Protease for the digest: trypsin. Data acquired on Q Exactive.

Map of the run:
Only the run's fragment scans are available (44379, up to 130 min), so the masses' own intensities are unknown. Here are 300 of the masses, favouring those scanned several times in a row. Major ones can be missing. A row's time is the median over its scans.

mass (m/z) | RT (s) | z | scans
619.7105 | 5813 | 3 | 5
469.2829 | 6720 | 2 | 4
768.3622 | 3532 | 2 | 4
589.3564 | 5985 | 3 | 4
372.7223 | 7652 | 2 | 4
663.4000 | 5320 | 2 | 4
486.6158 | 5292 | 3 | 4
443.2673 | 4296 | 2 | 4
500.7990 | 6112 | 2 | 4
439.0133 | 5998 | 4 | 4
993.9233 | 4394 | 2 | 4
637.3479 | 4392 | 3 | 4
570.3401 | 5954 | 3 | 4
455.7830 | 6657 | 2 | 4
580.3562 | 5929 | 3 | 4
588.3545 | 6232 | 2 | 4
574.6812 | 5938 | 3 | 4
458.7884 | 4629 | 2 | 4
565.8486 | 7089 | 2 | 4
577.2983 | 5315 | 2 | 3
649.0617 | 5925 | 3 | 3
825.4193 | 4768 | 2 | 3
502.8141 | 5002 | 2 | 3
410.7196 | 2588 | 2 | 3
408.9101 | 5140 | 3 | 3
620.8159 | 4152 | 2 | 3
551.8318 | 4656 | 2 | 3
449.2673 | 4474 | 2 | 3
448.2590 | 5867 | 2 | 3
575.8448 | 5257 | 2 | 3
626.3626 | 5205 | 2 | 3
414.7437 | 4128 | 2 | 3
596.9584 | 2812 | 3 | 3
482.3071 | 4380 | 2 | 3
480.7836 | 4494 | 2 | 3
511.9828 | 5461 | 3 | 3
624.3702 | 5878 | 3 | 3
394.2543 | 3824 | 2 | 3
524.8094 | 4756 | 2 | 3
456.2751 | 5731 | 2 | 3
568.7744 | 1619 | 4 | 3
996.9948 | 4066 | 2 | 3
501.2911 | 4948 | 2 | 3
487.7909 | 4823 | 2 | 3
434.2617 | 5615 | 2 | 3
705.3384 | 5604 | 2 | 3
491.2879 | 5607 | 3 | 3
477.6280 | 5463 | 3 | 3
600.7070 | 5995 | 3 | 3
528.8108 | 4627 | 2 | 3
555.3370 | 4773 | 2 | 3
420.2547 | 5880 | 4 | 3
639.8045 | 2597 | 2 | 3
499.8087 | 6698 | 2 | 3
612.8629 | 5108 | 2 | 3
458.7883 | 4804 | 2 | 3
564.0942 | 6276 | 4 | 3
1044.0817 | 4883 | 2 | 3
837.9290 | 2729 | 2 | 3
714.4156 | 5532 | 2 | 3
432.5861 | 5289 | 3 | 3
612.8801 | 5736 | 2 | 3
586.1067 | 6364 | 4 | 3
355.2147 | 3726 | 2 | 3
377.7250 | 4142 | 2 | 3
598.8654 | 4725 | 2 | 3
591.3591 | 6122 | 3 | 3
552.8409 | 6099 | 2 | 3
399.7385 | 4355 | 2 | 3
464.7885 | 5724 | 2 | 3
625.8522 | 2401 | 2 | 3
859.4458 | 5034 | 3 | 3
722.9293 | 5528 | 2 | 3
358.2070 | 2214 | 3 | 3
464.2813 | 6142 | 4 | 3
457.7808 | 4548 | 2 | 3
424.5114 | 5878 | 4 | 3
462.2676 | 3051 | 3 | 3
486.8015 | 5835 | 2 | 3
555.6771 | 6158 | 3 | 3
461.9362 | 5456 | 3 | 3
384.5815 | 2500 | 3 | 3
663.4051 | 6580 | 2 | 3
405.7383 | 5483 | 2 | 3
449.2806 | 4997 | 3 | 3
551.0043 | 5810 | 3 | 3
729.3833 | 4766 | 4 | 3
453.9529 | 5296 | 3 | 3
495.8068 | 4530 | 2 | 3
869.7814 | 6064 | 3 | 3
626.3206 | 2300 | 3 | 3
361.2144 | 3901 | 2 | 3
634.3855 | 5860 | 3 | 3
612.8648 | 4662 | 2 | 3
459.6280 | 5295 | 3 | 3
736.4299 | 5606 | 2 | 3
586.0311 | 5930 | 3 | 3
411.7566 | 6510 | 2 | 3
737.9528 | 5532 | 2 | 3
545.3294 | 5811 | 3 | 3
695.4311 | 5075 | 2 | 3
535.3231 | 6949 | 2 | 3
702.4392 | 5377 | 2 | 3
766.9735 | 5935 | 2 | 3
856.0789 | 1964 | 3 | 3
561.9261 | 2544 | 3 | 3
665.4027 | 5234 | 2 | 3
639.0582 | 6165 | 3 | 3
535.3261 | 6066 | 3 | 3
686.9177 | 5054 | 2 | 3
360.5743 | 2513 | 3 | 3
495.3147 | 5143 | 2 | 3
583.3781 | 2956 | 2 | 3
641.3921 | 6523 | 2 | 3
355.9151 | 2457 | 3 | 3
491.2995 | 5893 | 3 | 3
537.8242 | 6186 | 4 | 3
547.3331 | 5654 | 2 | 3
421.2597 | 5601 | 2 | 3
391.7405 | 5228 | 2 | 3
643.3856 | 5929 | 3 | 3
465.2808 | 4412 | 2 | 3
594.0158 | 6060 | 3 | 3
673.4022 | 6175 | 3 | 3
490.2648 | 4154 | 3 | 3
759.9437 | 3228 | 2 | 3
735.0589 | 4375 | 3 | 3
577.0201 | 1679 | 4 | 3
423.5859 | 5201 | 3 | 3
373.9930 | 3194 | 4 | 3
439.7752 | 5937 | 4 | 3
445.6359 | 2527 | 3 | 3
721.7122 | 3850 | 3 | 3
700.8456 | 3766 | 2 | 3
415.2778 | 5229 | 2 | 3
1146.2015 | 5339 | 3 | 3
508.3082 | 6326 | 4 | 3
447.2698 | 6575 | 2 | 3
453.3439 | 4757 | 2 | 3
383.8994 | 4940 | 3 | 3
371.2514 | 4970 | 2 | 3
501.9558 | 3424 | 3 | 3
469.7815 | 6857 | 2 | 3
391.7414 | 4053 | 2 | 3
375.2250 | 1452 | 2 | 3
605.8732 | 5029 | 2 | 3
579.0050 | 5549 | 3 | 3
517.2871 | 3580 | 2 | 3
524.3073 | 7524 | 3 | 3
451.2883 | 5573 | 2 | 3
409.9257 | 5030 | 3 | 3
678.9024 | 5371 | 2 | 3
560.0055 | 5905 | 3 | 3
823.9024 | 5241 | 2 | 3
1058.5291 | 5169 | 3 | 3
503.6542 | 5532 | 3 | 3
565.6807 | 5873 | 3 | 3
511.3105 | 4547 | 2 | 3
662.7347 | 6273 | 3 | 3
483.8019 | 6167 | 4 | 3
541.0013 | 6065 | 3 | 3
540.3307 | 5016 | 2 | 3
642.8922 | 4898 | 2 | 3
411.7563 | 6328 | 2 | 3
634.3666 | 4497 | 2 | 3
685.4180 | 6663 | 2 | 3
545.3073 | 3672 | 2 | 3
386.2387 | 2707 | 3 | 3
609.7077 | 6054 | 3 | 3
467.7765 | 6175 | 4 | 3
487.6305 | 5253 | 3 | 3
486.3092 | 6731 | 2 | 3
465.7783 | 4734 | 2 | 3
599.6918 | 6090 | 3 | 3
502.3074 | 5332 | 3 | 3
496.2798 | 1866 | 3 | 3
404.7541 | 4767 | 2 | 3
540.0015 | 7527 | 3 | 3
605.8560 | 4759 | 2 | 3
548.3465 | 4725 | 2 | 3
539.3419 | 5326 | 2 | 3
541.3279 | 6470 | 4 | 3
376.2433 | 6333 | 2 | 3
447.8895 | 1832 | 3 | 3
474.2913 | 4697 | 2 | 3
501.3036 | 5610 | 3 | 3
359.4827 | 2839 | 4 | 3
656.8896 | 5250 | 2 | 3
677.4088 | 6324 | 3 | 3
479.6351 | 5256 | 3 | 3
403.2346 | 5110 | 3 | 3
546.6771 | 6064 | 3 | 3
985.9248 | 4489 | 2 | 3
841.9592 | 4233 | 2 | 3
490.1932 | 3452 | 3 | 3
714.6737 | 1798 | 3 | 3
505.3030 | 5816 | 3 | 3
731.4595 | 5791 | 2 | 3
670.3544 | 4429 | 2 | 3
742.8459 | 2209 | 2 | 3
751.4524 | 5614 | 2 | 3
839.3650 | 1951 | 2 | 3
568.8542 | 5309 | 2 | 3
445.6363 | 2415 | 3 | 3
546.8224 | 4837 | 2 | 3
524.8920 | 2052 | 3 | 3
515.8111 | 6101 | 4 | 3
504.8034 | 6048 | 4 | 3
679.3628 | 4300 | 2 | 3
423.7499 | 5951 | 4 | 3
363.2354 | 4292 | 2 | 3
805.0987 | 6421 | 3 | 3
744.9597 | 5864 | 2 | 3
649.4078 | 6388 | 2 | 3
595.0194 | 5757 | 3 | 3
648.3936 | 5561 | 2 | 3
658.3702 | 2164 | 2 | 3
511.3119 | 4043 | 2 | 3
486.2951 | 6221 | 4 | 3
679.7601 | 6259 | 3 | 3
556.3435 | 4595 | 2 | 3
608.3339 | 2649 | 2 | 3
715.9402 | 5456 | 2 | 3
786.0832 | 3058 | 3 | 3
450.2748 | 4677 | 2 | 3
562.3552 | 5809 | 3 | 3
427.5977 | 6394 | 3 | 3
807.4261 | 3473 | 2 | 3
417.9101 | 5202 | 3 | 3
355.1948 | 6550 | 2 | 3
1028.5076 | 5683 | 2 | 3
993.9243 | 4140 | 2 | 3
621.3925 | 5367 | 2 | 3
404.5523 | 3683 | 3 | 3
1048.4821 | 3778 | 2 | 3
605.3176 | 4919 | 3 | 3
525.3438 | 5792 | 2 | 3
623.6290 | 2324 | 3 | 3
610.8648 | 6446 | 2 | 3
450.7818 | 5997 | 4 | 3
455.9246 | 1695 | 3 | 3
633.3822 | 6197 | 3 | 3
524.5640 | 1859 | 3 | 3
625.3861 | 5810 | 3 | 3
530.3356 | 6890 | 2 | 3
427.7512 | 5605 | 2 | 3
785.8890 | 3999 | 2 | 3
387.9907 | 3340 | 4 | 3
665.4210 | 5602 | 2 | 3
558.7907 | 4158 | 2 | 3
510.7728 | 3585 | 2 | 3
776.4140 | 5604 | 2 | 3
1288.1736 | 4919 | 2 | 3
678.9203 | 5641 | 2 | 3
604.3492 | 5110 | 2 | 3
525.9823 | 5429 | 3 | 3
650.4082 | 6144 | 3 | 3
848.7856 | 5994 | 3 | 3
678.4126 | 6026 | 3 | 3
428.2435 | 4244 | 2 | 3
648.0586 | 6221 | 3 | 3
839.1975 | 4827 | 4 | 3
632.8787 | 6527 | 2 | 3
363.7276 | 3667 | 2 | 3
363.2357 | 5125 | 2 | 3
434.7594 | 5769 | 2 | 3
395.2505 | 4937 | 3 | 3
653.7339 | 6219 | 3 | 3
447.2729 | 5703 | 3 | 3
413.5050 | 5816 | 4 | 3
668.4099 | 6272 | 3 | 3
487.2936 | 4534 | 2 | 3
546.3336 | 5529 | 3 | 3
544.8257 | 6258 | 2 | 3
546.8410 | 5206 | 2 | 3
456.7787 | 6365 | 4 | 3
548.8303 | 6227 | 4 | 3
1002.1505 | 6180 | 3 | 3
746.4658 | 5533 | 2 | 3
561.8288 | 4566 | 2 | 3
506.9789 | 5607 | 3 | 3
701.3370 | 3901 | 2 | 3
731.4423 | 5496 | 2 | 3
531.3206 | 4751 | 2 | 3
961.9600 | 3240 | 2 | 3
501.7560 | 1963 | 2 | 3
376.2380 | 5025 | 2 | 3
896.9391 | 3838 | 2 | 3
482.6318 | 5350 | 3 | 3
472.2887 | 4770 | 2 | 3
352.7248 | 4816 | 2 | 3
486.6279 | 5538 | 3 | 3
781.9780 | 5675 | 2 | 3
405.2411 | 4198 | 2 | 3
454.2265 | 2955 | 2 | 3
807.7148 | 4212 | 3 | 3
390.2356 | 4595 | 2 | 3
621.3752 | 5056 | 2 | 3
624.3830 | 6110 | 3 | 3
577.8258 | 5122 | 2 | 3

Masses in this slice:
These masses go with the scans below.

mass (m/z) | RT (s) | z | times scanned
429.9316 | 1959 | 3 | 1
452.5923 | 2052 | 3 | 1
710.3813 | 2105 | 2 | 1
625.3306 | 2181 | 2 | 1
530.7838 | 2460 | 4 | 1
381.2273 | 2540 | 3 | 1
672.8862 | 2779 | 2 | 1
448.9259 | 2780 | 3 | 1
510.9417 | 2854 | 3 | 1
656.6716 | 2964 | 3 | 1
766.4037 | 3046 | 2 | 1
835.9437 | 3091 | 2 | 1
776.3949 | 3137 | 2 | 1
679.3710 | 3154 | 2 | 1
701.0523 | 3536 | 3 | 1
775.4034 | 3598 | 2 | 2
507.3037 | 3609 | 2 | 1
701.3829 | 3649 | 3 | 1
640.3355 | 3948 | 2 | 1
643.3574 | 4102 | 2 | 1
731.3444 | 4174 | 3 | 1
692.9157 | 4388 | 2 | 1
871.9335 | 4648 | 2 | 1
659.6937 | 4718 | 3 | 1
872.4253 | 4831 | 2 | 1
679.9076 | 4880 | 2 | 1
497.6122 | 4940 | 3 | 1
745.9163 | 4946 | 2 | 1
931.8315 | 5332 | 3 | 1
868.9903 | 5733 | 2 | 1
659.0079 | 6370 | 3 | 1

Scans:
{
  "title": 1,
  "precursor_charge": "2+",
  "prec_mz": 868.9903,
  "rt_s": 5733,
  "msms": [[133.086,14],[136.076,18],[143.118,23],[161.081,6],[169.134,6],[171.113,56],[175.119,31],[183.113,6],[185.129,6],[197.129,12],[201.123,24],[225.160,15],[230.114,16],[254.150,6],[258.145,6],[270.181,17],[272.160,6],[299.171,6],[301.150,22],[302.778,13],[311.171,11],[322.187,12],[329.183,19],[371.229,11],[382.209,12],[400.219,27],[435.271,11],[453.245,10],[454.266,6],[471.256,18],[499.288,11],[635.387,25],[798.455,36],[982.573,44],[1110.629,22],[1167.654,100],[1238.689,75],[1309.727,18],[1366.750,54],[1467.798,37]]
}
Fragment matches: 175.12 [y1 +R] | 322.19 [y2 +F] | 435.27 [y3 +L] | 635.39 [y5 +SL] | 798.46 [y6 +Y] | 982.57 [y8 +IA] | 1110.63 [y9 +Q] | 1167.65 [y10 +G] | 1238.69 [y11 +A] | 1309.73 [y12 +A] | 1366.75 [y13 +G] | 1467.80 [y14 +T] | 171.11 [b2 +VA] | 270.18 [b3 +V] | 371.23 [b4 +T] | 499.29 [b6 +GA] | 143.12 [a2] | 183.11 [internal-VT-H2O] | 185.13 [internal-IA] | 201.12 [internal-VT] | 230.11 [internal-TGA] | 254.15 [internal-AVT-H2O] | 258.15 [internal-VTG] | 272.16 [internal-AVT] | 299.17 [internal-GQI] | 301.15 [internal-TGAA] | 329.18 [internal-AVTG] | 136.08 [imm(Y)]
Candidate sequences:
* VAVTGAAGQIAYSLLFR (prob. 99%)

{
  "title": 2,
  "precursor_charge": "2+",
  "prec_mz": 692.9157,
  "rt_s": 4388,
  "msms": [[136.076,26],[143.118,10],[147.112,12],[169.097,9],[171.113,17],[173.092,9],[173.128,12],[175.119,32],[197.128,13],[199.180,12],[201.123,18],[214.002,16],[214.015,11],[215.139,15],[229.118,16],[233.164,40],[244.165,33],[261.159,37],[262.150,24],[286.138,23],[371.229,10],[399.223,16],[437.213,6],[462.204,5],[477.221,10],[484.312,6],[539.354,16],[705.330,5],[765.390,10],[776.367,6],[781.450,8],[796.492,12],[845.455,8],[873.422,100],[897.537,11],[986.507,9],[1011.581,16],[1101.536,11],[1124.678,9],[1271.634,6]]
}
Fragment matches: 147.11 [y1 +K] | 244.17 [y2 +P] | 539.35 [y5 +PVV] | 796.49 [y8 +GSL] | 897.54 [y9 +T] | 1011.58 [y10 +N] | 261.16 [b2 +IF] | 233.16 [a2]
Candidate sequences:
* IFINTGSLPVVPK (prob. 99%)

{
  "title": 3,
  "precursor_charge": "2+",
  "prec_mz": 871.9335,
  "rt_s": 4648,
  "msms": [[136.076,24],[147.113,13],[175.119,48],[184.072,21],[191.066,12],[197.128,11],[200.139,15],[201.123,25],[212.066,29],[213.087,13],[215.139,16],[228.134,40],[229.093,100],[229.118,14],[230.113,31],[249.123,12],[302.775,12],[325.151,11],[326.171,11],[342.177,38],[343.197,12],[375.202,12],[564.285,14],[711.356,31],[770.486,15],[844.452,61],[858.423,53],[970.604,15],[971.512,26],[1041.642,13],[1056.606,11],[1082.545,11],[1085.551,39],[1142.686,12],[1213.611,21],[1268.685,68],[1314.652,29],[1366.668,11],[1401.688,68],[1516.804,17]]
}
Fragment matches: 175.12 [y1 +R] | 564.29 [y5] | 711.36 [y6 +F] | 858.42 [y7 +F] | 971.51 [y8 +L] | 1085.55 [y9 +N] | 1213.61 [y10 +Q] | 1314.65 [y11 +T] | 1401.69 [y12 +S] | 229.09 [b2 +NN] | 342.18 [b3 +I] | 212.07 [b2-NH3] | 325.15 [b3-NH3] | 200.14 [internal-NI-CO] | 201.12 [internal-IS] | 228.13 [internal-NI] | 230.11 [internal-TQ] | 375.20 [internal-NLF]
Candidate sequences:
* NNISTQNLFFNAGFR (prob. 99%)

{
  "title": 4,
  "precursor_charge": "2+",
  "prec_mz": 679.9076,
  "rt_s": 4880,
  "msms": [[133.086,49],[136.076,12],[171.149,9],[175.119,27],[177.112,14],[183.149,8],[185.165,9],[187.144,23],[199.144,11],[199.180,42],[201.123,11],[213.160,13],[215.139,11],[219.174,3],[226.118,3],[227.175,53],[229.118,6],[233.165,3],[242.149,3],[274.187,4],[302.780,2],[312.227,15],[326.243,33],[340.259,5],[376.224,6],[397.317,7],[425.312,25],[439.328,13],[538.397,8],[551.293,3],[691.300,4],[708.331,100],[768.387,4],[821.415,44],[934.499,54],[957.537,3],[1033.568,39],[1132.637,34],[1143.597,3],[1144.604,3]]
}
Fragment matches: 175.12 [y1 +R] | 708.33 [y6] | 821.42 [y7 +L] | 934.50 [y8 +L] | 1033.57 [y9 +V] | 1132.64 [y10 +V] | 227.18 [b2 +LI] | 326.24 [b3 +V] | 425.31 [b4 +V] | 538.40 [b5 +L] | 691.30 [y6-NH3] | 199.18 [a2] | 397.32 [a4] | 171.15 [internal-VV-CO] | 185.17 [internal-IV-CO] | 199.14 [internal-VV] | 213.16 [internal-IV] | 312.23 [internal-IVV] | 136.08 [imm(Y)]
Candidate sequences:
* LIVVLLPSYGER (prob. 99%)

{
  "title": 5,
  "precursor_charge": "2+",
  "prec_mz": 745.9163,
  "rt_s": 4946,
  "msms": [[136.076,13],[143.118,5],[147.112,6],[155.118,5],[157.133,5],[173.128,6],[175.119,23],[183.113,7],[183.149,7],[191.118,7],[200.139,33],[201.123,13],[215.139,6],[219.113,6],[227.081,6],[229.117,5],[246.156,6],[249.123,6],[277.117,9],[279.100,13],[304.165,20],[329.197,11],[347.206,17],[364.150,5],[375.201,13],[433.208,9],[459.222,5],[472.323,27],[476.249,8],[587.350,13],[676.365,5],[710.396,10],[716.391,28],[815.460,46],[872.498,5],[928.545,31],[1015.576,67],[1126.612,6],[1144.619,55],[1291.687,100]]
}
Fragment matches: 175.12 [y1 +R] | 246.16 [y2 +A] | 472.32 [y4 +LI] | 587.35 [y5 +D] | 716.39 [y6 +E] | 815.46 [y7 +V] | 928.55 [y8 +L] | 1015.58 [y9 +S] | 1144.62 [y10 +E] | 1291.69 [y11 +F] | 710.40 [y12++ +K] | 200.14 [b2 +AK] | 347.21 [b3 +F] | 476.25 [b4 +E] | 676.37 [b6 +SL] | 1126.61 [y10-H2O] | 183.11 [b2-NH3] | 329.20 [b3-H2O] | 459.22 [b4-NH3] | 173.13 [internal-SL-CO] | 201.12 [internal-SL] | 229.12 [internal-VE] | 249.12 [internal-FE-CO] | 277.12 [internal-FE] | 364.15 [internal-FES]
Candidate sequences:
* AKFESLVEDLIAR (prob. 99%)

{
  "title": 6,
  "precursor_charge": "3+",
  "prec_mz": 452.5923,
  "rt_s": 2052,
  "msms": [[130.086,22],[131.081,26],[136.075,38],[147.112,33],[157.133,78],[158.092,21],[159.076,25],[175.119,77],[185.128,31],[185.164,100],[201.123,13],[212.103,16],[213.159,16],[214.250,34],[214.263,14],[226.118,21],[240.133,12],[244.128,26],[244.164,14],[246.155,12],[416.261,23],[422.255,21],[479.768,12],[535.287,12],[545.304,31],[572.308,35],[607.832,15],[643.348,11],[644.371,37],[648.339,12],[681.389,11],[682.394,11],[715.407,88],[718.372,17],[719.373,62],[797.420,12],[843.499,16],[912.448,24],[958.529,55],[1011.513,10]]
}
Fragment matches: 175.12 [y1 +R] | 246.16 [y2 +A] | 416.26 [y4 +AV] | 545.30 [y5 +E] | 644.37 [y6 +V] | 715.41 [y7 +A] | 843.50 [y8 +K] | 422.26 [y8++] | 958.53 [y9 +D] | 479.77 [y9++] | 572.31 [y11++ +GQ] | 213.16 [b2 +VI] | 158.09 [y1-NH3] | 535.29 [y10-NH3++] | 185.16 [a2] | 244.13 [internal-DK]
Candidate sequences:
* VIGQDKAVEAVAR (prob. 99%)

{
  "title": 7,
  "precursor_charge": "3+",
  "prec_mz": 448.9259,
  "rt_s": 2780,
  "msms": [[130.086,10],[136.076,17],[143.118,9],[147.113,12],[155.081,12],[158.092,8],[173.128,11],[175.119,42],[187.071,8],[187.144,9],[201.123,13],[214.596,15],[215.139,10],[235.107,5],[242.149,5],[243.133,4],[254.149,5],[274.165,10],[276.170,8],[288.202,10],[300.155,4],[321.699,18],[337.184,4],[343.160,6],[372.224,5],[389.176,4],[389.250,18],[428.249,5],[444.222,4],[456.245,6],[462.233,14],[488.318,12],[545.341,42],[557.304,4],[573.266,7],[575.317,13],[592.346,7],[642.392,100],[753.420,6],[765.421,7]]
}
Fragment matches: 175.12 [y1 +R] | 288.20 [y2 +L] | 389.25 [y3 +T] | 488.32 [y4 +V] | 545.34 [y5 +G] | 642.39 [y6 +P] | 321.70 [y6++] | 276.17 [b2 +FK] | 462.23 [b4 +GE] | 575.32 [b5 +L] | 158.09 [y1-NH3] | 372.22 [y3-NH3] | 753.42 [y7-NH3] | 444.22 [b4-H2O] | 557.30 [b5-H2O] | 155.08 [internal-PG] | 173.13 [internal-VT-CO] | 187.07 [internal-GE] | 187.14 [internal-TL-CO] | 201.12 [internal-VT] | 215.14 [internal-TL] | 242.15 [internal-LQ] | 243.13 [internal-EL] | 254.15 [internal-PGV] | 300.16 [internal-GEL] | 428.25 [internal-KGEL]
Candidate sequences:
* FKGELQPGVTLR (prob. 99%)

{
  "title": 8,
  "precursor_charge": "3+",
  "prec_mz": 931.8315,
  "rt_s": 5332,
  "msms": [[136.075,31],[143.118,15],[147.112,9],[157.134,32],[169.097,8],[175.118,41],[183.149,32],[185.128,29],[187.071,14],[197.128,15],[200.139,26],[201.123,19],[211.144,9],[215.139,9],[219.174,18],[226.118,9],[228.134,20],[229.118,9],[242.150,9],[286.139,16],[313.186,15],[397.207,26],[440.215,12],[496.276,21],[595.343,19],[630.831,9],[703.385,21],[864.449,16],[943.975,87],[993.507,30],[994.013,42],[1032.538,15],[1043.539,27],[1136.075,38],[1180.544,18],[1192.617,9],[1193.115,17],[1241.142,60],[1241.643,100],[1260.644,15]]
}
Fragment matches: 175.12 [y1 +R] | 703.39 [y6] | 1032.54 [y9 +LTD] | 1260.64 [y11 +LD] | 630.83 [y11++] | 943.98 [y17++] | 993.51 [y18++ +V] | 1136.08 [y21++ +GEV] | 1192.62 [y22++ +L] | 1241.14 [y23++ +P] | 185.13 [b2 +AL] | 313.19 [b3 +Q] | 157.13 [a2] | 183.15 [internal-PL-CO] | 187.07 [internal-GE] | 197.13 [internal-VP] | 201.12 [internal-SI] | 211.14 [internal-PL] | 215.14 [internal-LT] | 226.12 [internal-QP] | 229.12 [internal-EV] | 242.15 [internal-LQ] | 286.14 [internal-GEV] | 397.21 [internal-PLGE] | 496.28 [internal-PLGEV] | 595.34 [internal-PLGEVV] | 994.01 [y18++ isotope] | 1193.12 [y22++ isotope] | 1241.64 [y23++ isotope]
Candidate sequences:
* ALQPLGEVVPVSIDDLDLTDAEATRR (prob. 90%)

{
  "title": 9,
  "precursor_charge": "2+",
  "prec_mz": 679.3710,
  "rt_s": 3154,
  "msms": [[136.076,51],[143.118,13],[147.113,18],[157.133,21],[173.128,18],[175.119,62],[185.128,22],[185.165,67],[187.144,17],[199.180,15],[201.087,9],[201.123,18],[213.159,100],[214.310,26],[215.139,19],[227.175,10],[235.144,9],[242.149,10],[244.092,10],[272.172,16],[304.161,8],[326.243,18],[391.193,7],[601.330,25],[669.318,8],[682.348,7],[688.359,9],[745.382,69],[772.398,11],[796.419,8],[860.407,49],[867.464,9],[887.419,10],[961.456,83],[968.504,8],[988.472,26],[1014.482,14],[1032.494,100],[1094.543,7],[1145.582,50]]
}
Fragment matches: 175.12 [y1 +R] | 304.16 [y2 +E] | 391.19 [y3 +S] | 601.33 [y5 +PL] | 688.36 [y6 +S] | 745.38 [y7 +G] | 860.41 [y8 +D] | 961.46 [y9 +T] | 1032.49 [y10 +A] | 1145.58 [y11 +I] | 213.16 [b2 +VL] | 326.24 [b3 +I] | 1014.48 [y10-H2O] | 185.17 [a2] | 157.13 [internal-IA-CO] | 173.13 [internal-LS-CO] | 185.13 [internal-IA] | 199.18 [internal-LI-CO] | 201.12 [internal-LS] | 227.18 [internal-LI]
Candidate sequences:
* VLIATDGSPLSER (prob. 99%)

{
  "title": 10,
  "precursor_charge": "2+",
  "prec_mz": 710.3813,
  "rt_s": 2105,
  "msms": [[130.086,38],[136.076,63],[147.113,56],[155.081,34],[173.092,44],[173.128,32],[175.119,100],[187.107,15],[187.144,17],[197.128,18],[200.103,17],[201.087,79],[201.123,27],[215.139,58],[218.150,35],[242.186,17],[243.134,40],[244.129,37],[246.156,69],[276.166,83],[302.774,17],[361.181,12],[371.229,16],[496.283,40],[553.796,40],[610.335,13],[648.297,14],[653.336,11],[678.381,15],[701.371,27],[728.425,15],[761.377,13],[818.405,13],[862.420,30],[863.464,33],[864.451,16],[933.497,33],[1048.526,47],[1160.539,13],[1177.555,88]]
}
Fragment matches: 175.12 [y1 +R] | 276.17 [y2 +T] | 933.50 [y9] | 1048.53 [y10 +D] | 653.34 [y12++ +KE] | 242.19 [b2 +IK] | 371.23 [b3 +E] | 1160.54 [y11-NH3] | 701.37 [parent-NH3++] | 244.13 [internal-GSV]
Candidate sequences:
* IKEDGSVVISDTR with an M+1 precursor (prob. 99%)

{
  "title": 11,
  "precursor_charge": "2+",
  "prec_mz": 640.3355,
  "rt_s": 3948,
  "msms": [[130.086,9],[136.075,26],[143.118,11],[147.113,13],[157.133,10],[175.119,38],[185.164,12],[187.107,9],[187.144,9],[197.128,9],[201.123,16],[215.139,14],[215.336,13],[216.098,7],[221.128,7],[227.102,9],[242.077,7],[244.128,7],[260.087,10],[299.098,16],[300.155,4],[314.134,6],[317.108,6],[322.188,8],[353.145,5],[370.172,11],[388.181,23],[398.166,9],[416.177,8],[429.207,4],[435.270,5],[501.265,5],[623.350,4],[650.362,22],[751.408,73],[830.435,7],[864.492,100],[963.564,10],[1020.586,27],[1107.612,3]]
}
Fragment matches: 175.12 [y1 +R] | 322.19 [y2 +F] | 435.27 [y3 +L] | 650.36 [y5 +SQ] | 751.41 [y6 +T] | 864.49 [y7 +I] | 963.56 [y8 +V] | 1020.59 [y9 +G] | 1107.61 [y10 +S] | 260.09 [b3 +GN[Deamidated]S] | 317.11 [b4 +G] | 416.18 [b5 +V] | 242.08 [b3-H2O] | 299.10 [b4-H2O] | 398.17 [b5-H2O] | 388.18 [a5] | 187.14 [internal-IT-CO] | 197.13 [internal-IT-H2O] | 215.14 [internal-IT] | 216.10 [internal-SQ] | 244.13 [internal-SGV]
Candidate sequences:
* GN[Deamidated]SGVITSQLFR (prob. 98%)

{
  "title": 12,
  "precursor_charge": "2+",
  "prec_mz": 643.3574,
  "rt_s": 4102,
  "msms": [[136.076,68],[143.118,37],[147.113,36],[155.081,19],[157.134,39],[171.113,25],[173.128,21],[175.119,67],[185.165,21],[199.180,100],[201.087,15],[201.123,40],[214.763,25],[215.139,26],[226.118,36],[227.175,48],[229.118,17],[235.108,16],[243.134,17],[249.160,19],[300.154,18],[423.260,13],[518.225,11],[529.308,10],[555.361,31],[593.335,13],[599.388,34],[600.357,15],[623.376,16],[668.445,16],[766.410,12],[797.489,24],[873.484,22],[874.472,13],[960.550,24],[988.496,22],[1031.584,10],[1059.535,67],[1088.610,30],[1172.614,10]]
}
Fragment matches: 147.11 [y1 +K] | 423.26 [y3 +YL] | 623.38 [y5 +SL] | 988.50 [y8 +DSY] | 1059.54 [y9 +A] | 1172.61 [y10 +L] | 227.18 [b2 +LL] | 199.18 [a2] | 300.15 [internal-LAD] | 136.08 [imm(Y)]
Candidate sequences:
* LLADSYSLYLK (prob. 99%)

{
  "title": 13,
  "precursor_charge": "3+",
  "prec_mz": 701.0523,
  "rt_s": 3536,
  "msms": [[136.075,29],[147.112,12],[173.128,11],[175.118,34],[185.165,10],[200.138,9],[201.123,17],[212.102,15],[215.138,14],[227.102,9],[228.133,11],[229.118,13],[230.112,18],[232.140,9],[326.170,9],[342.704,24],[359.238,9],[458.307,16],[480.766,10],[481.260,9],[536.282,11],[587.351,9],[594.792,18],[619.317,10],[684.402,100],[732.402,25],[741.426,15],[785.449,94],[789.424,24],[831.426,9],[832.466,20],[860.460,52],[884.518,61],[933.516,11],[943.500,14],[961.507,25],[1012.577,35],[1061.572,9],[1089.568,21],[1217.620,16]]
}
Fragment matches: 175.12 [y1 +R] | 359.24 [y3 +LA] | 458.31 [y4 +V] | 587.35 [y5 +E] | 684.40 [y6 +P] | 342.70 [y6++] | 785.45 [y7 +T] | 884.52 [y8 +V] | 1012.58 [y9 +Q] | 619.32 [b5] | 732.40 [b6 +L] | 789.42 [b7 +G] | 860.46 [b8 +A] | 961.51 [b9 +T] | 481.26 [b9++] | 1089.57 [b10 +Q] | 1217.62 [b11 +Q] | 943.50 [b9-H2O] | 536.28 [b10-H2O++] | 832.47 [a8] | 933.52 [a9] | 1061.57 [a10] | 173.13 [internal-VT-CO] | 200.14 [internal-QV-CO] | 201.12 [internal-VT] | 212.10 [internal-TQ-H2O] | 227.10 [internal-PE] | 228.13 [internal-QV] | 229.12 [internal-EV] | 230.11 [internal-TQ] | 326.17 [internal-PEV] | 136.08 [imm(Y)]
Candidate sequences:
* LREYGLGATQQVTPEVLAR (prob. 99%)

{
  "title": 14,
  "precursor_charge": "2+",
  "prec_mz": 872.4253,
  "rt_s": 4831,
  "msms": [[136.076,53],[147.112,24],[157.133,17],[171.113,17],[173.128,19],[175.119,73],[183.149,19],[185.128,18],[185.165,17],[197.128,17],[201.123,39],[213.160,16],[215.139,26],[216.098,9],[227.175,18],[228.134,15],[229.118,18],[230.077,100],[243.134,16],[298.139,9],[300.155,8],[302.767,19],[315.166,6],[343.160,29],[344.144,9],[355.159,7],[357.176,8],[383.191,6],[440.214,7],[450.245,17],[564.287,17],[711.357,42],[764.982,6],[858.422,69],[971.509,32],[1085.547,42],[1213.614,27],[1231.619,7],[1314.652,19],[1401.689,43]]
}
Relative to scan 3, this peptide measures about 0.98 Da heavier. Recurring here: that scan's y5, y6, y7, y8, y9, y10, y11 and y12. Moved by the same mass: scan 3's b2 to 230.08, b3 to 343.16.
Fragment matches: 175.12 [y1 +R] | 450.25 [y4 +AGF] | 564.29 [y5 +N] | 711.36 [y6 +F] | 858.42 [y7 +F] | 971.51 [y8 +L] | 1085.55 [y9 +N] | 1213.61 [y10 +Q] | 1314.65 [y11 +T] | 1401.69 [y12 +S] | 230.08 [b2 +NN[Deamidated]] | 343.16 [b3 +I] | 315.17 [a3] | 173.13 [internal-IS-CO] | 201.12 [internal-IS] | 228.13 [internal-NL] | 229.12 [internal-N[Deamidated]I]
Candidate sequences:
* NN[Deamidated]ISTQNLFFNAGFR (prob. 55%)
* N[Deamidated]NISTQNLFFNAGFR (prob. 45%)
Same sequence; the site is what is uncertain.

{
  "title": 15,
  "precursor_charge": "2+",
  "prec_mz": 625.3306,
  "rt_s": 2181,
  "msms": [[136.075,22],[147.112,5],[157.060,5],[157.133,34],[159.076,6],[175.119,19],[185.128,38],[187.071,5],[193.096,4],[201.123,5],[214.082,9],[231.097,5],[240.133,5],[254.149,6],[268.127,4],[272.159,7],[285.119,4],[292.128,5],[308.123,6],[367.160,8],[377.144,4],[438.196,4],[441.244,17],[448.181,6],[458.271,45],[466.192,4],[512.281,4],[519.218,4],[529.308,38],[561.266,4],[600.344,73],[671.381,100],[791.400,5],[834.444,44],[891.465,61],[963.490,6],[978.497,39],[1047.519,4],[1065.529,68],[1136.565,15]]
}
Fragment matches: 175.12 [y1 +R] | 458.27 [y4 +PSV] | 529.31 [y5 +A] | 600.34 [y6 +A] | 671.38 [y7 +A] | 834.44 [y8 +Y] | 891.47 [y9 +G] | 978.50 [y10 +S] | 1065.53 [y11 +S] | 1136.57 [y12 +A] | 185.13 [b2 +LA] | 272.16 [b3 +S] | 441.24 [y4-NH3] | 512.28 [y5-NH3] | 1047.52 [y11-H2O] | 254.15 [b3-H2O] | 561.27 [b6-H2O] | 157.13 [a2] | 159.08 [internal-AS] | 240.13 [internal-AAP] | 292.13 [internal-GYA] | 308.12 [internal-SGY] | 136.08 [imm(Y)]
Candidate sequences:
* LASSGYAAAPSVR (prob. 99%)

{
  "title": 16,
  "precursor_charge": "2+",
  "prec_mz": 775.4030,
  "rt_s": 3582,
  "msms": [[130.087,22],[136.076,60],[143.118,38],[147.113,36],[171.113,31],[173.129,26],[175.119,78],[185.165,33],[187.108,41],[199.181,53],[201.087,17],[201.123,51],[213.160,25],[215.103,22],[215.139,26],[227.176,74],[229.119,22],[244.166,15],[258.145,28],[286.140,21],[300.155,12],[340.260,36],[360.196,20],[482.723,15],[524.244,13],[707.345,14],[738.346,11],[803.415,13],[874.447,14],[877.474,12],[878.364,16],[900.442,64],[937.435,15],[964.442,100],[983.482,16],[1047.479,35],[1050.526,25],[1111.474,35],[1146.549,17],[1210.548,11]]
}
Fragment matches: 175.12 [y1 +R] | 738.35 [y6] | 964.44 [y8 +PE] | 482.72 [y8++] | 1111.47 [y9 +M[Oxidation]] | 1210.55 [y10 +V] | 227.18 [b2 +LI] | 340.26 [b3 +L] | 900.44 [y8-CH4SO] | 1047.48 [y9-CH4SO] | 1146.55 [y10-CH4SO] | 199.18 [a2] | 360.20 [internal-LVM[Oxidation]]
Candidate sequences:
* LILVM[Oxidation]PESM[Oxidation]SLER (prob. 99%)

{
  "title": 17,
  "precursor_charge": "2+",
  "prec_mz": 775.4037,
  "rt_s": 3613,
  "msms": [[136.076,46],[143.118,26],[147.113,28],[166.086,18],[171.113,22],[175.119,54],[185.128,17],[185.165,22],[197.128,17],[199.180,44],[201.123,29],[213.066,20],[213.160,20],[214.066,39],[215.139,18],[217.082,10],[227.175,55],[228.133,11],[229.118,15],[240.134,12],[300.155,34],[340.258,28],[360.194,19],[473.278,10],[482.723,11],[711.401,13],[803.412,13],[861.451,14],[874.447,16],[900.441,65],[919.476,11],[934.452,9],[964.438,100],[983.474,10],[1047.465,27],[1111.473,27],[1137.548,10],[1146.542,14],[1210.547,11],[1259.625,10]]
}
Same precursor as scan 16. The peaks in common include scan 16's b2, b3, y1, y8, y8++, y9 and y10.
Fragment matches: 175.12 [y1 +R] | 964.44 [y8] | 482.72 [y8++] | 1111.47 [y9 +M[Oxidation]] | 1210.55 [y10 +V] | 227.18 [b2 +LI] | 340.26 [b3 +L] | 900.44 [y8-CH4SO] | 1146.54 [y10-CH4SO] | 1259.63 [y11-CH4SO] | 199.18 [a2] | 360.19 [internal-LVM[Oxidation]] | 473.28 [internal-ILVM[Oxidation]]
Candidate sequences:
* LILVM[Oxidation]PESM[Oxidation]SLER (prob. 90%)

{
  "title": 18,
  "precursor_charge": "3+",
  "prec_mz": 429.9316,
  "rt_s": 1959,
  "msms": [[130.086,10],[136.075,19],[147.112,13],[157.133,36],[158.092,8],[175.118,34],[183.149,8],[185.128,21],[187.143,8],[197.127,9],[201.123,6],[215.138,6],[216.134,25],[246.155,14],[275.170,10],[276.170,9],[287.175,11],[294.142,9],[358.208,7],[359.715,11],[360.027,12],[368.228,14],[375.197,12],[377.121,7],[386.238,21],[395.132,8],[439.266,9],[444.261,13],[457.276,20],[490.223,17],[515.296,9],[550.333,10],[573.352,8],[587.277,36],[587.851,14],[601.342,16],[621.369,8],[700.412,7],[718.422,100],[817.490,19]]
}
Fragment matches: 147.11 [y1 +K] | 275.17 [y3 +AG] | 550.33 [y5 +FK] | 621.37 [y6 +A] | 718.42 [y7 +P] | 359.72 [y7++] | 817.49 [y8 +V] | 587.85 [y12++] | 185.13 [b2 +IA] | 130.09 [y1-NH3] | 386.24 [y4-NH3] | 157.13 [a2] | 197.13 [internal-VP] | 216.13 [internal-SK] | 276.17 [internal-FK] | 358.21 [internal-AASK] | 444.26 [internal-PAFK] | 515.30 [internal-PAFKA]
Candidate sequences:
* IAASKVPAFKAGK (prob. 99%)

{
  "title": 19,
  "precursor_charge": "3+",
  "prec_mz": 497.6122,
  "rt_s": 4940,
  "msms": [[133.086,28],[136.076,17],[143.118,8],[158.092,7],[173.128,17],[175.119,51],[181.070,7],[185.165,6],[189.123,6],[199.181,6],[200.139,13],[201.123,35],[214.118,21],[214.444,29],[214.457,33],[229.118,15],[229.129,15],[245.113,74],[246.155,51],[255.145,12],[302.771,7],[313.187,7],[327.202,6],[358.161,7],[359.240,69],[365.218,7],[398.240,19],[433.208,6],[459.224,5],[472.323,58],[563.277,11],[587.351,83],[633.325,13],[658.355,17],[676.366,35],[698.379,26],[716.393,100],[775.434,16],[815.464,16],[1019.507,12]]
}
Same neutral mass as scan 5, in a different charge state and at about the same time. Shared peaks include that scan's b2, b6, y1, y2, y4, y5, y6 and y7.
Fragment matches: 175.12 [y1 +R] | 246.16 [y2 +A] | 359.24 [y3 +I] | 472.32 [y4 +L] | 587.35 [y5 +D] | 716.39 [y6 +E] | 815.46 [y7 +V] | 200.14 [b2 +AK] | 563.28 [b5 +FES] | 676.37 [b6 +L] | 775.43 [b7 +V] | 1019.51 [b9 +ED] | 158.09 [y1-NH3] | 229.13 [y2-NH3] | 698.38 [y6-H2O] | 459.22 [b4-NH3] | 658.36 [b6-H2O] | 173.13 [internal-SL-CO] | 201.12 [internal-SL] | 229.12 [internal-VE] | 358.16 [internal-EDL]
Candidate sequences:
* AKFESLVEDLIAR (prob. 99%)

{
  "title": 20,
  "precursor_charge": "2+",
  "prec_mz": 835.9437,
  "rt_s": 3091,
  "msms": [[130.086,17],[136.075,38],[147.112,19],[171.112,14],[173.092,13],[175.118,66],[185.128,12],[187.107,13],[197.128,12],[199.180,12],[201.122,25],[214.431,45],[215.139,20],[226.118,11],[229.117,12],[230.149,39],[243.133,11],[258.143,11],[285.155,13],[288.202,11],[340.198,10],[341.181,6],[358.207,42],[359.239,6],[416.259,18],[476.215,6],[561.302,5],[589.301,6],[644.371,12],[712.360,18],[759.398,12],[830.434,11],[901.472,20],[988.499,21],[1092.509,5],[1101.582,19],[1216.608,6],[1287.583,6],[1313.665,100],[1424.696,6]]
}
Fragment matches: 175.12 [y1 +R] | 416.26 [y4 +AAV] | 644.37 [y6 +LD] | 759.40 [y7 +D] | 830.43 [y8 +A] | 901.47 [y9 +A] | 988.50 [y10 +S] | 1101.58 [y11 +L] | 1216.61 [y12 +D] | 1313.67 [y13 +P] | 230.15 [b2 +TK] | 358.21 [b3 +Q] | 1424.70 [y14-NH3] | 712.36 [y14-H2O++] | 340.20 [b3-H2O] | 341.18 [b3-NH3] | 171.11 [internal-AV] | 201.12 [internal-LS] | 226.12 [internal-QP] | 229.12 [internal-DL]
Candidate sequences:
* TKQPDLSAADLDAAVR (prob. 99%)

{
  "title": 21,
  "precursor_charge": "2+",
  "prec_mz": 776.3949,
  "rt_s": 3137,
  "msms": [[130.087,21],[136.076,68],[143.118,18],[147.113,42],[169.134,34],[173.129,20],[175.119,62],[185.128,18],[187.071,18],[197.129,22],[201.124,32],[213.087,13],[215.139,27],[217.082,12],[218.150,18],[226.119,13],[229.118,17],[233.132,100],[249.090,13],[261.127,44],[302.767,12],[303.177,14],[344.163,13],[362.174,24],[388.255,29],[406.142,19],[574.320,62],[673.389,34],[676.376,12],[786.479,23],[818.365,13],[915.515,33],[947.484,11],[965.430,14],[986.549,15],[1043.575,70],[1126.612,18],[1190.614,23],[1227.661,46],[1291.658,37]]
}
Fragment matches: 147.11 [y1 +K] | 218.15 [y2 +A] | 388.26 [y4 +GL] | 574.32 [y6 +GE] | 673.39 [y7 +V] | 786.48 [y8 +I] | 915.52 [y9 +E] | 986.55 [y10 +A] | 1043.58 [y11 +G] | 1190.61 [y12 +M[Oxidation]] | 1291.66 [y13 +T] | 261.13 [b2 +M[Oxidation]I] | 362.17 [b3 +T] | 130.09 [y1-NH3] | 201.12 [y2-NH3] | 1126.61 [y12-CH4SO] | 1227.66 [y13-CH4SO] | 197.13 [b2-CH4SO] | 344.16 [b3-H2O] | 233.13 [a2] | 185.13 [internal-LA] | 187.07 [internal-GE] | 215.14 [internal-IT] | 249.09 [internal-TM[Oxidation]]
Candidate sequences:
* M[Oxidation]ITM[Oxidation]GAEIVGEGLAK (prob. 99%)

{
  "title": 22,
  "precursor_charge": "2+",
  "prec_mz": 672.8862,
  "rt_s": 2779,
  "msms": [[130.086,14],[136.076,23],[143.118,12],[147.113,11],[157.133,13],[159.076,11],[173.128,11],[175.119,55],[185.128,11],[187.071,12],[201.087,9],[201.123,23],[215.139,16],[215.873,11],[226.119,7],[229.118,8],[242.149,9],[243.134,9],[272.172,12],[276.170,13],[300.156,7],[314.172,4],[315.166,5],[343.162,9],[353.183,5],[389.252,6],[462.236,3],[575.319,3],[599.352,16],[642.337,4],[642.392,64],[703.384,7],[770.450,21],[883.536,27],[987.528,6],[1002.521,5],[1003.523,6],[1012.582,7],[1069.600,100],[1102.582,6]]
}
The same neutral mass as scan 7, at another charge and at about the same time. Shared peaks include scan 7's b2, b4, b5, y1, y3 and y6.
Fragment matches: 175.12 [y1 +R] | 389.25 [y3 +TL] | 642.39 [y6 +PGV] | 770.45 [y7 +Q] | 883.54 [y8 +L] | 1012.58 [y9 +E] | 1069.60 [y10 +G] | 599.35 [y11++ +K] | 276.17 [b2 +FK] | 462.24 [b4 +GE] | 575.32 [b5 +L] | 703.38 [b6 +Q] | 159.08 [internal-GE-CO] | 173.13 [internal-VT-CO] | 187.07 [internal-GE] | 201.12 [internal-VT] | 215.14 [internal-TL] | 226.12 [internal-QP] | 242.15 [internal-LQ] | 243.13 [internal-EL] | 300.16 [internal-GEL] | 315.17 [internal-KGE]
Candidate sequences:
* FKGELQPGVTLR (prob. 99%)

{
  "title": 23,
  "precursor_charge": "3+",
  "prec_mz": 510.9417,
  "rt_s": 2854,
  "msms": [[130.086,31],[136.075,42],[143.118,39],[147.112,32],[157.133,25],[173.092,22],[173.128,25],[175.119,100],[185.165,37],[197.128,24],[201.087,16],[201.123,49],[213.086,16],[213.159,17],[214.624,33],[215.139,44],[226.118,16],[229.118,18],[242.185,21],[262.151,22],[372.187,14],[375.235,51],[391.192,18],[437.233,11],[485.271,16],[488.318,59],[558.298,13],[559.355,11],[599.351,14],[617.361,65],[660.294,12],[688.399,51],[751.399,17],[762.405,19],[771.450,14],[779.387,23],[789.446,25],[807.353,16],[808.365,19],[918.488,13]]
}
Fragment matches: 175.12 [y1 +R] | 262.15 [y2 +S] | 375.24 [y3 +L] | 488.32 [y4 +I] | 617.36 [y5 +E] | 688.40 [y6 +A] | 789.45 [y7 +T] | 918.49 [y8 +E] | 372.19 [b3 +NKE] | 485.27 [b4 +I] | 599.35 [y5-H2O] | 226.12 [b2-NH3] | 173.09 [internal-TA] | 173.13 [internal-LS-CO] | 201.09 [internal-AE] | 201.12 [internal-LS]
Candidate sequences:
* NKEIQETAEILSR (prob. 99%)

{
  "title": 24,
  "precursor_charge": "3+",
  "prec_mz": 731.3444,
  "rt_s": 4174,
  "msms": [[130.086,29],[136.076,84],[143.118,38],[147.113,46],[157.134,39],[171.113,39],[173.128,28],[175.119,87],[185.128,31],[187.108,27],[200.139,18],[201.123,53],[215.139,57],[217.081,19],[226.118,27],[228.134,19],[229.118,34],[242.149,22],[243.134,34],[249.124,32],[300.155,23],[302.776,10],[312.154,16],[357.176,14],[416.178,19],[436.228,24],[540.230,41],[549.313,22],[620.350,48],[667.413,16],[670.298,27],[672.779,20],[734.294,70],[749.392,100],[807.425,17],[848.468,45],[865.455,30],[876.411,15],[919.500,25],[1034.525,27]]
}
Fragment matches: 175.12 [y1 +R] | 436.23 [y3 +FN] | 549.31 [y4 +L] | 620.35 [y5 +A] | 749.39 [y6 +E] | 848.47 [y7 +V] | 919.50 [y8 +A] | 1034.53 [y9 +D] | 734.29 [b6] | 416.18 [b7++ +P] | 672.78 [b12++] | 670.30 [b6-CH4SO] | 300.16 [internal-AVE] | 540.23 [internal-PPTED]
Candidate sequences:
* M[Oxidation]M[Oxidation]RPGEPPTEDAVEALFNR (prob. 95%)

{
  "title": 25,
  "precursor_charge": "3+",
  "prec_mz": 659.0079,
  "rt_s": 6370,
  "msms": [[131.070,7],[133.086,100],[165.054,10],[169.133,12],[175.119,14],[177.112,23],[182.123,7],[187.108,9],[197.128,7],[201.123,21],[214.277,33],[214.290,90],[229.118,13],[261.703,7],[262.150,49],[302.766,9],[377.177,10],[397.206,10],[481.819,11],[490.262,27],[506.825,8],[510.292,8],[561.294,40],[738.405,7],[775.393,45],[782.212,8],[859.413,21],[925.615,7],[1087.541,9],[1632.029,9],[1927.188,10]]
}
Fragment matches: 175.12 [y1 +R] | 262.15 [y2 +S] | 377.18 [y3 +D] | 490.26 [y4 +I] | 561.29 [y5 +A] | 775.39 [y7 +DV] | 229.12 [b2 +VE] | 738.41 [b7] | 1087.54 [b10 +FSD] | 201.12 [a2] | 397.21 [internal-EPVA] | 510.29 [internal-PVAEL]
Candidate sequences:
* VEPVAELFSDIDVAIDSR (prob. 99%)

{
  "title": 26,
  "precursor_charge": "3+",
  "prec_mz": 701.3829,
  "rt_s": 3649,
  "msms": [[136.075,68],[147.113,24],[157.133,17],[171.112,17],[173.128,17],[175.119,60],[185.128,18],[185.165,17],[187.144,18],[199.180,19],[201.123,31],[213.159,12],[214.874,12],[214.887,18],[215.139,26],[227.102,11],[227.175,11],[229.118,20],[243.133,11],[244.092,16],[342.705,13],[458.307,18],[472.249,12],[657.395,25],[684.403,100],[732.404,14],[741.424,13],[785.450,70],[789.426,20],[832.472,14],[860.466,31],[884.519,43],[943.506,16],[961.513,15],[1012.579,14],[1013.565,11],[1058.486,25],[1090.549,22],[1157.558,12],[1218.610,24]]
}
Against scan 13, this peptide measures about 0.99 Da heavier. Shared peaks include that scan's b9, y1, y4, y6, y6++, y7, y8 and y9. Shifted by that mass: that scan's b10 to 1090.55, b11 to 1218.61.
Fragment matches: 175.12 [y1 +R] | 458.31 [y4 +VLA] | 684.40 [y6 +PE] | 342.71 [y6++] | 785.45 [y7 +T] | 884.52 [y8 +V] | 1012.58 [y9 +Q] | 732.40 [b6] | 789.43 [b7 +G] | 860.47 [b8 +A] | 961.51 [b9 +T] | 1090.55 [b10 +Q[Deamidated]] | 1218.61 [b11 +Q] | 943.51 [b9-H2O] | 472.25 [b9-H2O++] | 832.47 [a8] | 157.13 [internal-LA-CO] | 171.11 [internal-GL] | 173.13 [internal-VT-CO] | 185.13 [internal-LA] | 185.17 [internal-VL-CO] | 201.12 [internal-VT] | 213.16 [internal-VL] | 227.10 [internal-PE] | 229.12 [internal-EV] | 136.08 [imm(Y)]
Candidate sequences:
* LREYGLGATQ[Deamidated]QVTPEVLAR (prob. 90%)
* LREYGLGATQQ[Deamidated]VTPEVLAR (prob. 10%)
Same sequence; the site is what is uncertain.

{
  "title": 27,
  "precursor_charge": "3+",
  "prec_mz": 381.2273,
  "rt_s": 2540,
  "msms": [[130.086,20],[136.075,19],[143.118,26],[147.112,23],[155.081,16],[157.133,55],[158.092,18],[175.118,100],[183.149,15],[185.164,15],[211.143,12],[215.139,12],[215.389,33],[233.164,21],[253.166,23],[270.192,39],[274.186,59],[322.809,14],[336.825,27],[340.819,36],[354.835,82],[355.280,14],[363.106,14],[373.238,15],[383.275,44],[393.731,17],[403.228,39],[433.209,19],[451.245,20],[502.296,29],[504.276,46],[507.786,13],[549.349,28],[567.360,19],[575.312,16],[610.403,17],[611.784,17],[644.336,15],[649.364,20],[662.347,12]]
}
Fragment matches: 175.12 [y1 +R] | 274.19 [y2 +V] | 403.23 [y3 +E] | 504.28 [y4 +T] | 575.31 [y5 +A] | 662.35 [y6 +S] | 270.19 [b2 +LR] | 383.28 [b3 +I] | 567.36 [b5 +PS] | 158.09 [y1-NH3] | 644.34 [y6-H2O] | 253.17 [b2-NH3] | 549.35 [b5-H2O] | 355.28 [a3] | 183.15 [internal-IP-CO] | 211.14 [internal-IP]
Candidate sequences:
* LRIPSATEVR (prob. 99%)

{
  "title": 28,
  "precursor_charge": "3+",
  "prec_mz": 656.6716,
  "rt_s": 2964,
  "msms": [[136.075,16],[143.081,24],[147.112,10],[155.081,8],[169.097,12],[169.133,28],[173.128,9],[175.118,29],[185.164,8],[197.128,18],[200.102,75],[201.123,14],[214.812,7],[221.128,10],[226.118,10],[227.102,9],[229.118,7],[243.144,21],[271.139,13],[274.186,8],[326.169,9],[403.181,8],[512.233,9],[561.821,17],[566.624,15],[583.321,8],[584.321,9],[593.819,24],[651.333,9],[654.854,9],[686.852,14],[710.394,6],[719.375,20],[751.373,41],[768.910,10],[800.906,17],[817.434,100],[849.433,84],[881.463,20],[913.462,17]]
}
Fragment matches: 175.12 [y1 +R] | 593.82 [y11++] | 651.33 [y12++ +D] | 686.85 [y13++ +A] | 751.37 [y14++ +E] | 800.91 [y15++ +V] | 849.43 [y16++ +P] | 913.46 [y18++ +GA] | 143.08 [b2 +AA] | 200.10 [b3 +G] | 271.14 [b4 +A] | 710.39 [y6-NH3] | 561.82 [y11-CH4SO++] | 654.85 [y13-CH4SO++] | 719.38 [y14-CH4SO++] | 768.91 [y15-CH4SO++] | 817.43 [y16-CH4SO++] | 881.46 [y18-CH4SO++] | 243.14 [a4] | 155.08 [internal-PG] | 169.10 [internal-AP] | 169.13 [internal-PV-CO] | 197.13 [internal-PV] | 201.12 [internal-VE-CO] | 226.12 [internal-GAP] | 229.12 [internal-VE] | 326.17 [internal-PVE] | 512.23 [internal-PVEAD]
Candidate sequences:
* AAGAPVEADIAGM[Oxidation]APGELRR (prob. 90%)

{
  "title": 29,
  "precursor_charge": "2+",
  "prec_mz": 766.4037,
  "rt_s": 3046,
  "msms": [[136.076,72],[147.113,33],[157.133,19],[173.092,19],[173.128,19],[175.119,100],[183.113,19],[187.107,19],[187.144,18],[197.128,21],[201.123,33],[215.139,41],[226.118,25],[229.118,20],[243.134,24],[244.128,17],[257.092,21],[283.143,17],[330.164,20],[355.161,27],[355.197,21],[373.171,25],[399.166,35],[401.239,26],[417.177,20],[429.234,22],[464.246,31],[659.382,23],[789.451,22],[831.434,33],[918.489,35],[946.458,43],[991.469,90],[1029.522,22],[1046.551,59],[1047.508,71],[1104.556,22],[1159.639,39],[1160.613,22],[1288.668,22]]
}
Compared with scan 23, this peptide measures about 0.99 Da heavier. Shared peaks include that scan's y1, y7 and y8. Shifted by that mass: that scan's b3 to 373.17.
Fragment matches: 175.12 [y1 +R] | 789.45 [y7] | 918.49 [y8 +E] | 1046.55 [y9 +Q] | 1159.64 [y10 +I] | 1288.67 [y11 +E] | 244.13 [b2 +N[Deamidated]K] | 373.17 [b3 +E] | 1029.52 [y9-NH3] | 226.12 [b2-H2O] | 355.16 [b3-H2O]
Candidate sequences:
* N[Deamidated]KEIQETAEILSR (prob. 99%)

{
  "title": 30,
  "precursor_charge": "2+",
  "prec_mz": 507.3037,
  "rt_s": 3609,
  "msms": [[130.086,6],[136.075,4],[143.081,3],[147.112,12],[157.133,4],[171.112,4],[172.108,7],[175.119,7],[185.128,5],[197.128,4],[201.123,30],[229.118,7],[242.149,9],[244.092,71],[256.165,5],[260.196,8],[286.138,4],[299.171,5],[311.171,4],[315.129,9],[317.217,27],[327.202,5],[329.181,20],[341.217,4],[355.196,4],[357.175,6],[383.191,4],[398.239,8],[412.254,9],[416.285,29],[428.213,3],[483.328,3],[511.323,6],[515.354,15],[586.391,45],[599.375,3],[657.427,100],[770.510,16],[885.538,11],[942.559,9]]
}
Fragment matches: 147.11 [y1 +K] | 260.20 [y2 +L] | 317.22 [y3 +G] | 416.29 [y4 +V] | 515.35 [y5 +V] | 586.39 [y6 +A] | 657.43 [y7 +A] | 770.51 [y8 +I] | 885.54 [y9 +D] | 942.56 [y10 +G] | 244.09 [b3 +AGD] | 357.18 [b4 +I] | 428.21 [b5 +A] | 130.09 [y1-NH3] | 329.18 [a4] | 143.08 [internal-AA] | 157.13 [internal-IA-CO] | 171.11 [internal-AV] | 185.13 [internal-IA] | 201.12 [internal-DI-CO] | 229.12 [internal-DI] | 242.15 [internal-AAV] | 256.17 [internal-IAA] | 286.14 [internal-GDI] | 327.20 [internal-AVVG] | 341.22 [internal-AAVV]
Candidate sequences:
* AGDIAAVVGLK (prob. 99%)

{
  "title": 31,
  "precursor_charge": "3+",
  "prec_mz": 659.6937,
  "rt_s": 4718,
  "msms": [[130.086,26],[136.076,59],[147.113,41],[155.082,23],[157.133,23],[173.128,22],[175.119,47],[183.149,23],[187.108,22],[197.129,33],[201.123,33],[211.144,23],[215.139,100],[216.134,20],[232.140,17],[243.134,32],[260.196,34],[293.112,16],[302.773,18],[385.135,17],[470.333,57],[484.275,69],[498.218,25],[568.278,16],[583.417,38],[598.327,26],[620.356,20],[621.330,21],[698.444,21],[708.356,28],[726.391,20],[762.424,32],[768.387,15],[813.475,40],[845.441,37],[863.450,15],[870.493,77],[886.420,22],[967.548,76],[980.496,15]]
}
Fragment matches: 147.11 [y1 +K] | 260.20 [y2 +I] | 470.33 [y4 +PI] | 583.42 [y5 +L] | 698.44 [y6 +D] | 813.48 [y7 +D] | 870.49 [y8 +G] | 967.55 [y9 +P] | 484.28 [y9++] | 243.13 [b2 +EL] | 863.45 [b7] | 130.09 [y1-NH3] | 845.44 [b7-H2O] | 215.14 [a2] | 155.08 [internal-PG] | 173.13 [internal-LS-CO] | 183.15 [internal-LP-CO] | 201.12 [internal-LS] | 211.14 [internal-LP] | 216.13 [internal-SK] | 293.11 [internal-YE] | 385.14 [internal-PGDD] | 498.22 [internal-PGDDL] | 568.28 [internal-KYEF] | 136.08 [imm(Y)]
Candidate sequences:
* ELLSKYEFPGDDLPIIK (prob. 99%)

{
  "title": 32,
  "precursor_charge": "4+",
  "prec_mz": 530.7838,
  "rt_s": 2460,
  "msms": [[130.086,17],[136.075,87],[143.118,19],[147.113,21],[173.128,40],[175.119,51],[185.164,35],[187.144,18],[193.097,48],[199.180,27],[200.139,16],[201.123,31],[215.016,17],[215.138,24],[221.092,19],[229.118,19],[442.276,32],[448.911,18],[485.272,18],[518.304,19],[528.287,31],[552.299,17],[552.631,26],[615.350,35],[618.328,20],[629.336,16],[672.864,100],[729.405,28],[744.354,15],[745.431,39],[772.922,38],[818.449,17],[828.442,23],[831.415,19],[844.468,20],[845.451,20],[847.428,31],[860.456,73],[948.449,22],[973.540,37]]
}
Fragment matches: 175.12 [y1 +R] | 518.30 [y4 +KNT] | 745.43 [y6 +NI] | 860.46 [y7 +N[Deamidated]] | 973.54 [y8 +I] | 615.35 [y11++ +GAK] | 672.86 [y12++ +D] | 448.91 [y12+++] | 729.41 [y13++ +I] | 772.92 [y14++ +S] | 948.45 [b10] | 828.44 [y15-NH3++] | 200.14 [a3] | 173.13 [internal-SI-CO] | 193.10 [internal-GY-CO] | 201.12 [internal-SI] | 221.09 [internal-GY] | 229.12 [internal-ID] | 136.08 [imm(Y)]
Candidate sequences:
* AGVGYQSIDGAKIN[Deamidated]NIKNTR (prob. 95%)

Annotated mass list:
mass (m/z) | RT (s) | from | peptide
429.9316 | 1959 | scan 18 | IAASKVPAFKAGK
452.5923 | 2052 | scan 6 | VIGQDKAVEAVAR
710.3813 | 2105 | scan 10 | IKEDGSVVISDTR with an M+1 precursor
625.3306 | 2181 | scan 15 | LASSGYAAAPSVR
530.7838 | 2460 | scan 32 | AGVGYQSIDGAKIN[Deamidated]NIKNTR
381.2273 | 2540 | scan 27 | LRIPSATEVR
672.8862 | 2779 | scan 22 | FKGELQPGVTLR
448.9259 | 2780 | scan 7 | FKGELQPGVTLR
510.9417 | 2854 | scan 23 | NKEIQETAEILSR
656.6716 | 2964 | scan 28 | AAGAPVEADIAGM[Oxidation]APGELRR
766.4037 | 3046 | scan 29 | N[Deamidated]KEIQETAEILSR
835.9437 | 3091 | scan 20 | TKQPDLSAADLDAAVR
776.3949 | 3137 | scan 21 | M[Oxidation]ITM[Oxidation]GAEIVGEGLAK
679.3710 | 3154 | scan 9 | VLIATDGSPLSER
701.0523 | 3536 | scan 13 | LREYGLGATQQVTPEVLAR
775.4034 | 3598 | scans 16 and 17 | LILVM[Oxidation]PESM[Oxidation]SLER
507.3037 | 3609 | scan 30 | AGDIAAVVGLK
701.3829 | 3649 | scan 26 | LREYGLGATQ[Deamidated]QVTPEVLAR (site uncertain)
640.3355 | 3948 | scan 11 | GN[Deamidated]SGVITSQLFR
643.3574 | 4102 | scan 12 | LLADSYSLYLK
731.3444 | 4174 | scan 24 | M[Oxidation]M[Oxidation]RPGEPPTEDAVEALFNR
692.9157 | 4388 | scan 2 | IFINTGSLPVVPK
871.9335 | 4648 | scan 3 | NNISTQNLFFNAGFR
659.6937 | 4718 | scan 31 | ELLSKYEFPGDDLPIIK
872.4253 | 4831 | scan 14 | NN[Deamidated]ISTQNLFFNAGFR (site uncertain)
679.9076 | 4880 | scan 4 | LIVVLLPSYGER
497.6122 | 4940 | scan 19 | AKFESLVEDLIAR
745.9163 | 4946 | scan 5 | AKFESLVEDLIAR
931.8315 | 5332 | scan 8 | ALQPLGEVVPVSIDDLDLTDAEATRR
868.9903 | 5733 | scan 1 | VAVTGAAGQIAYSLLFR
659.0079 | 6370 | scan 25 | VEPVAELFSDIDVAIDSR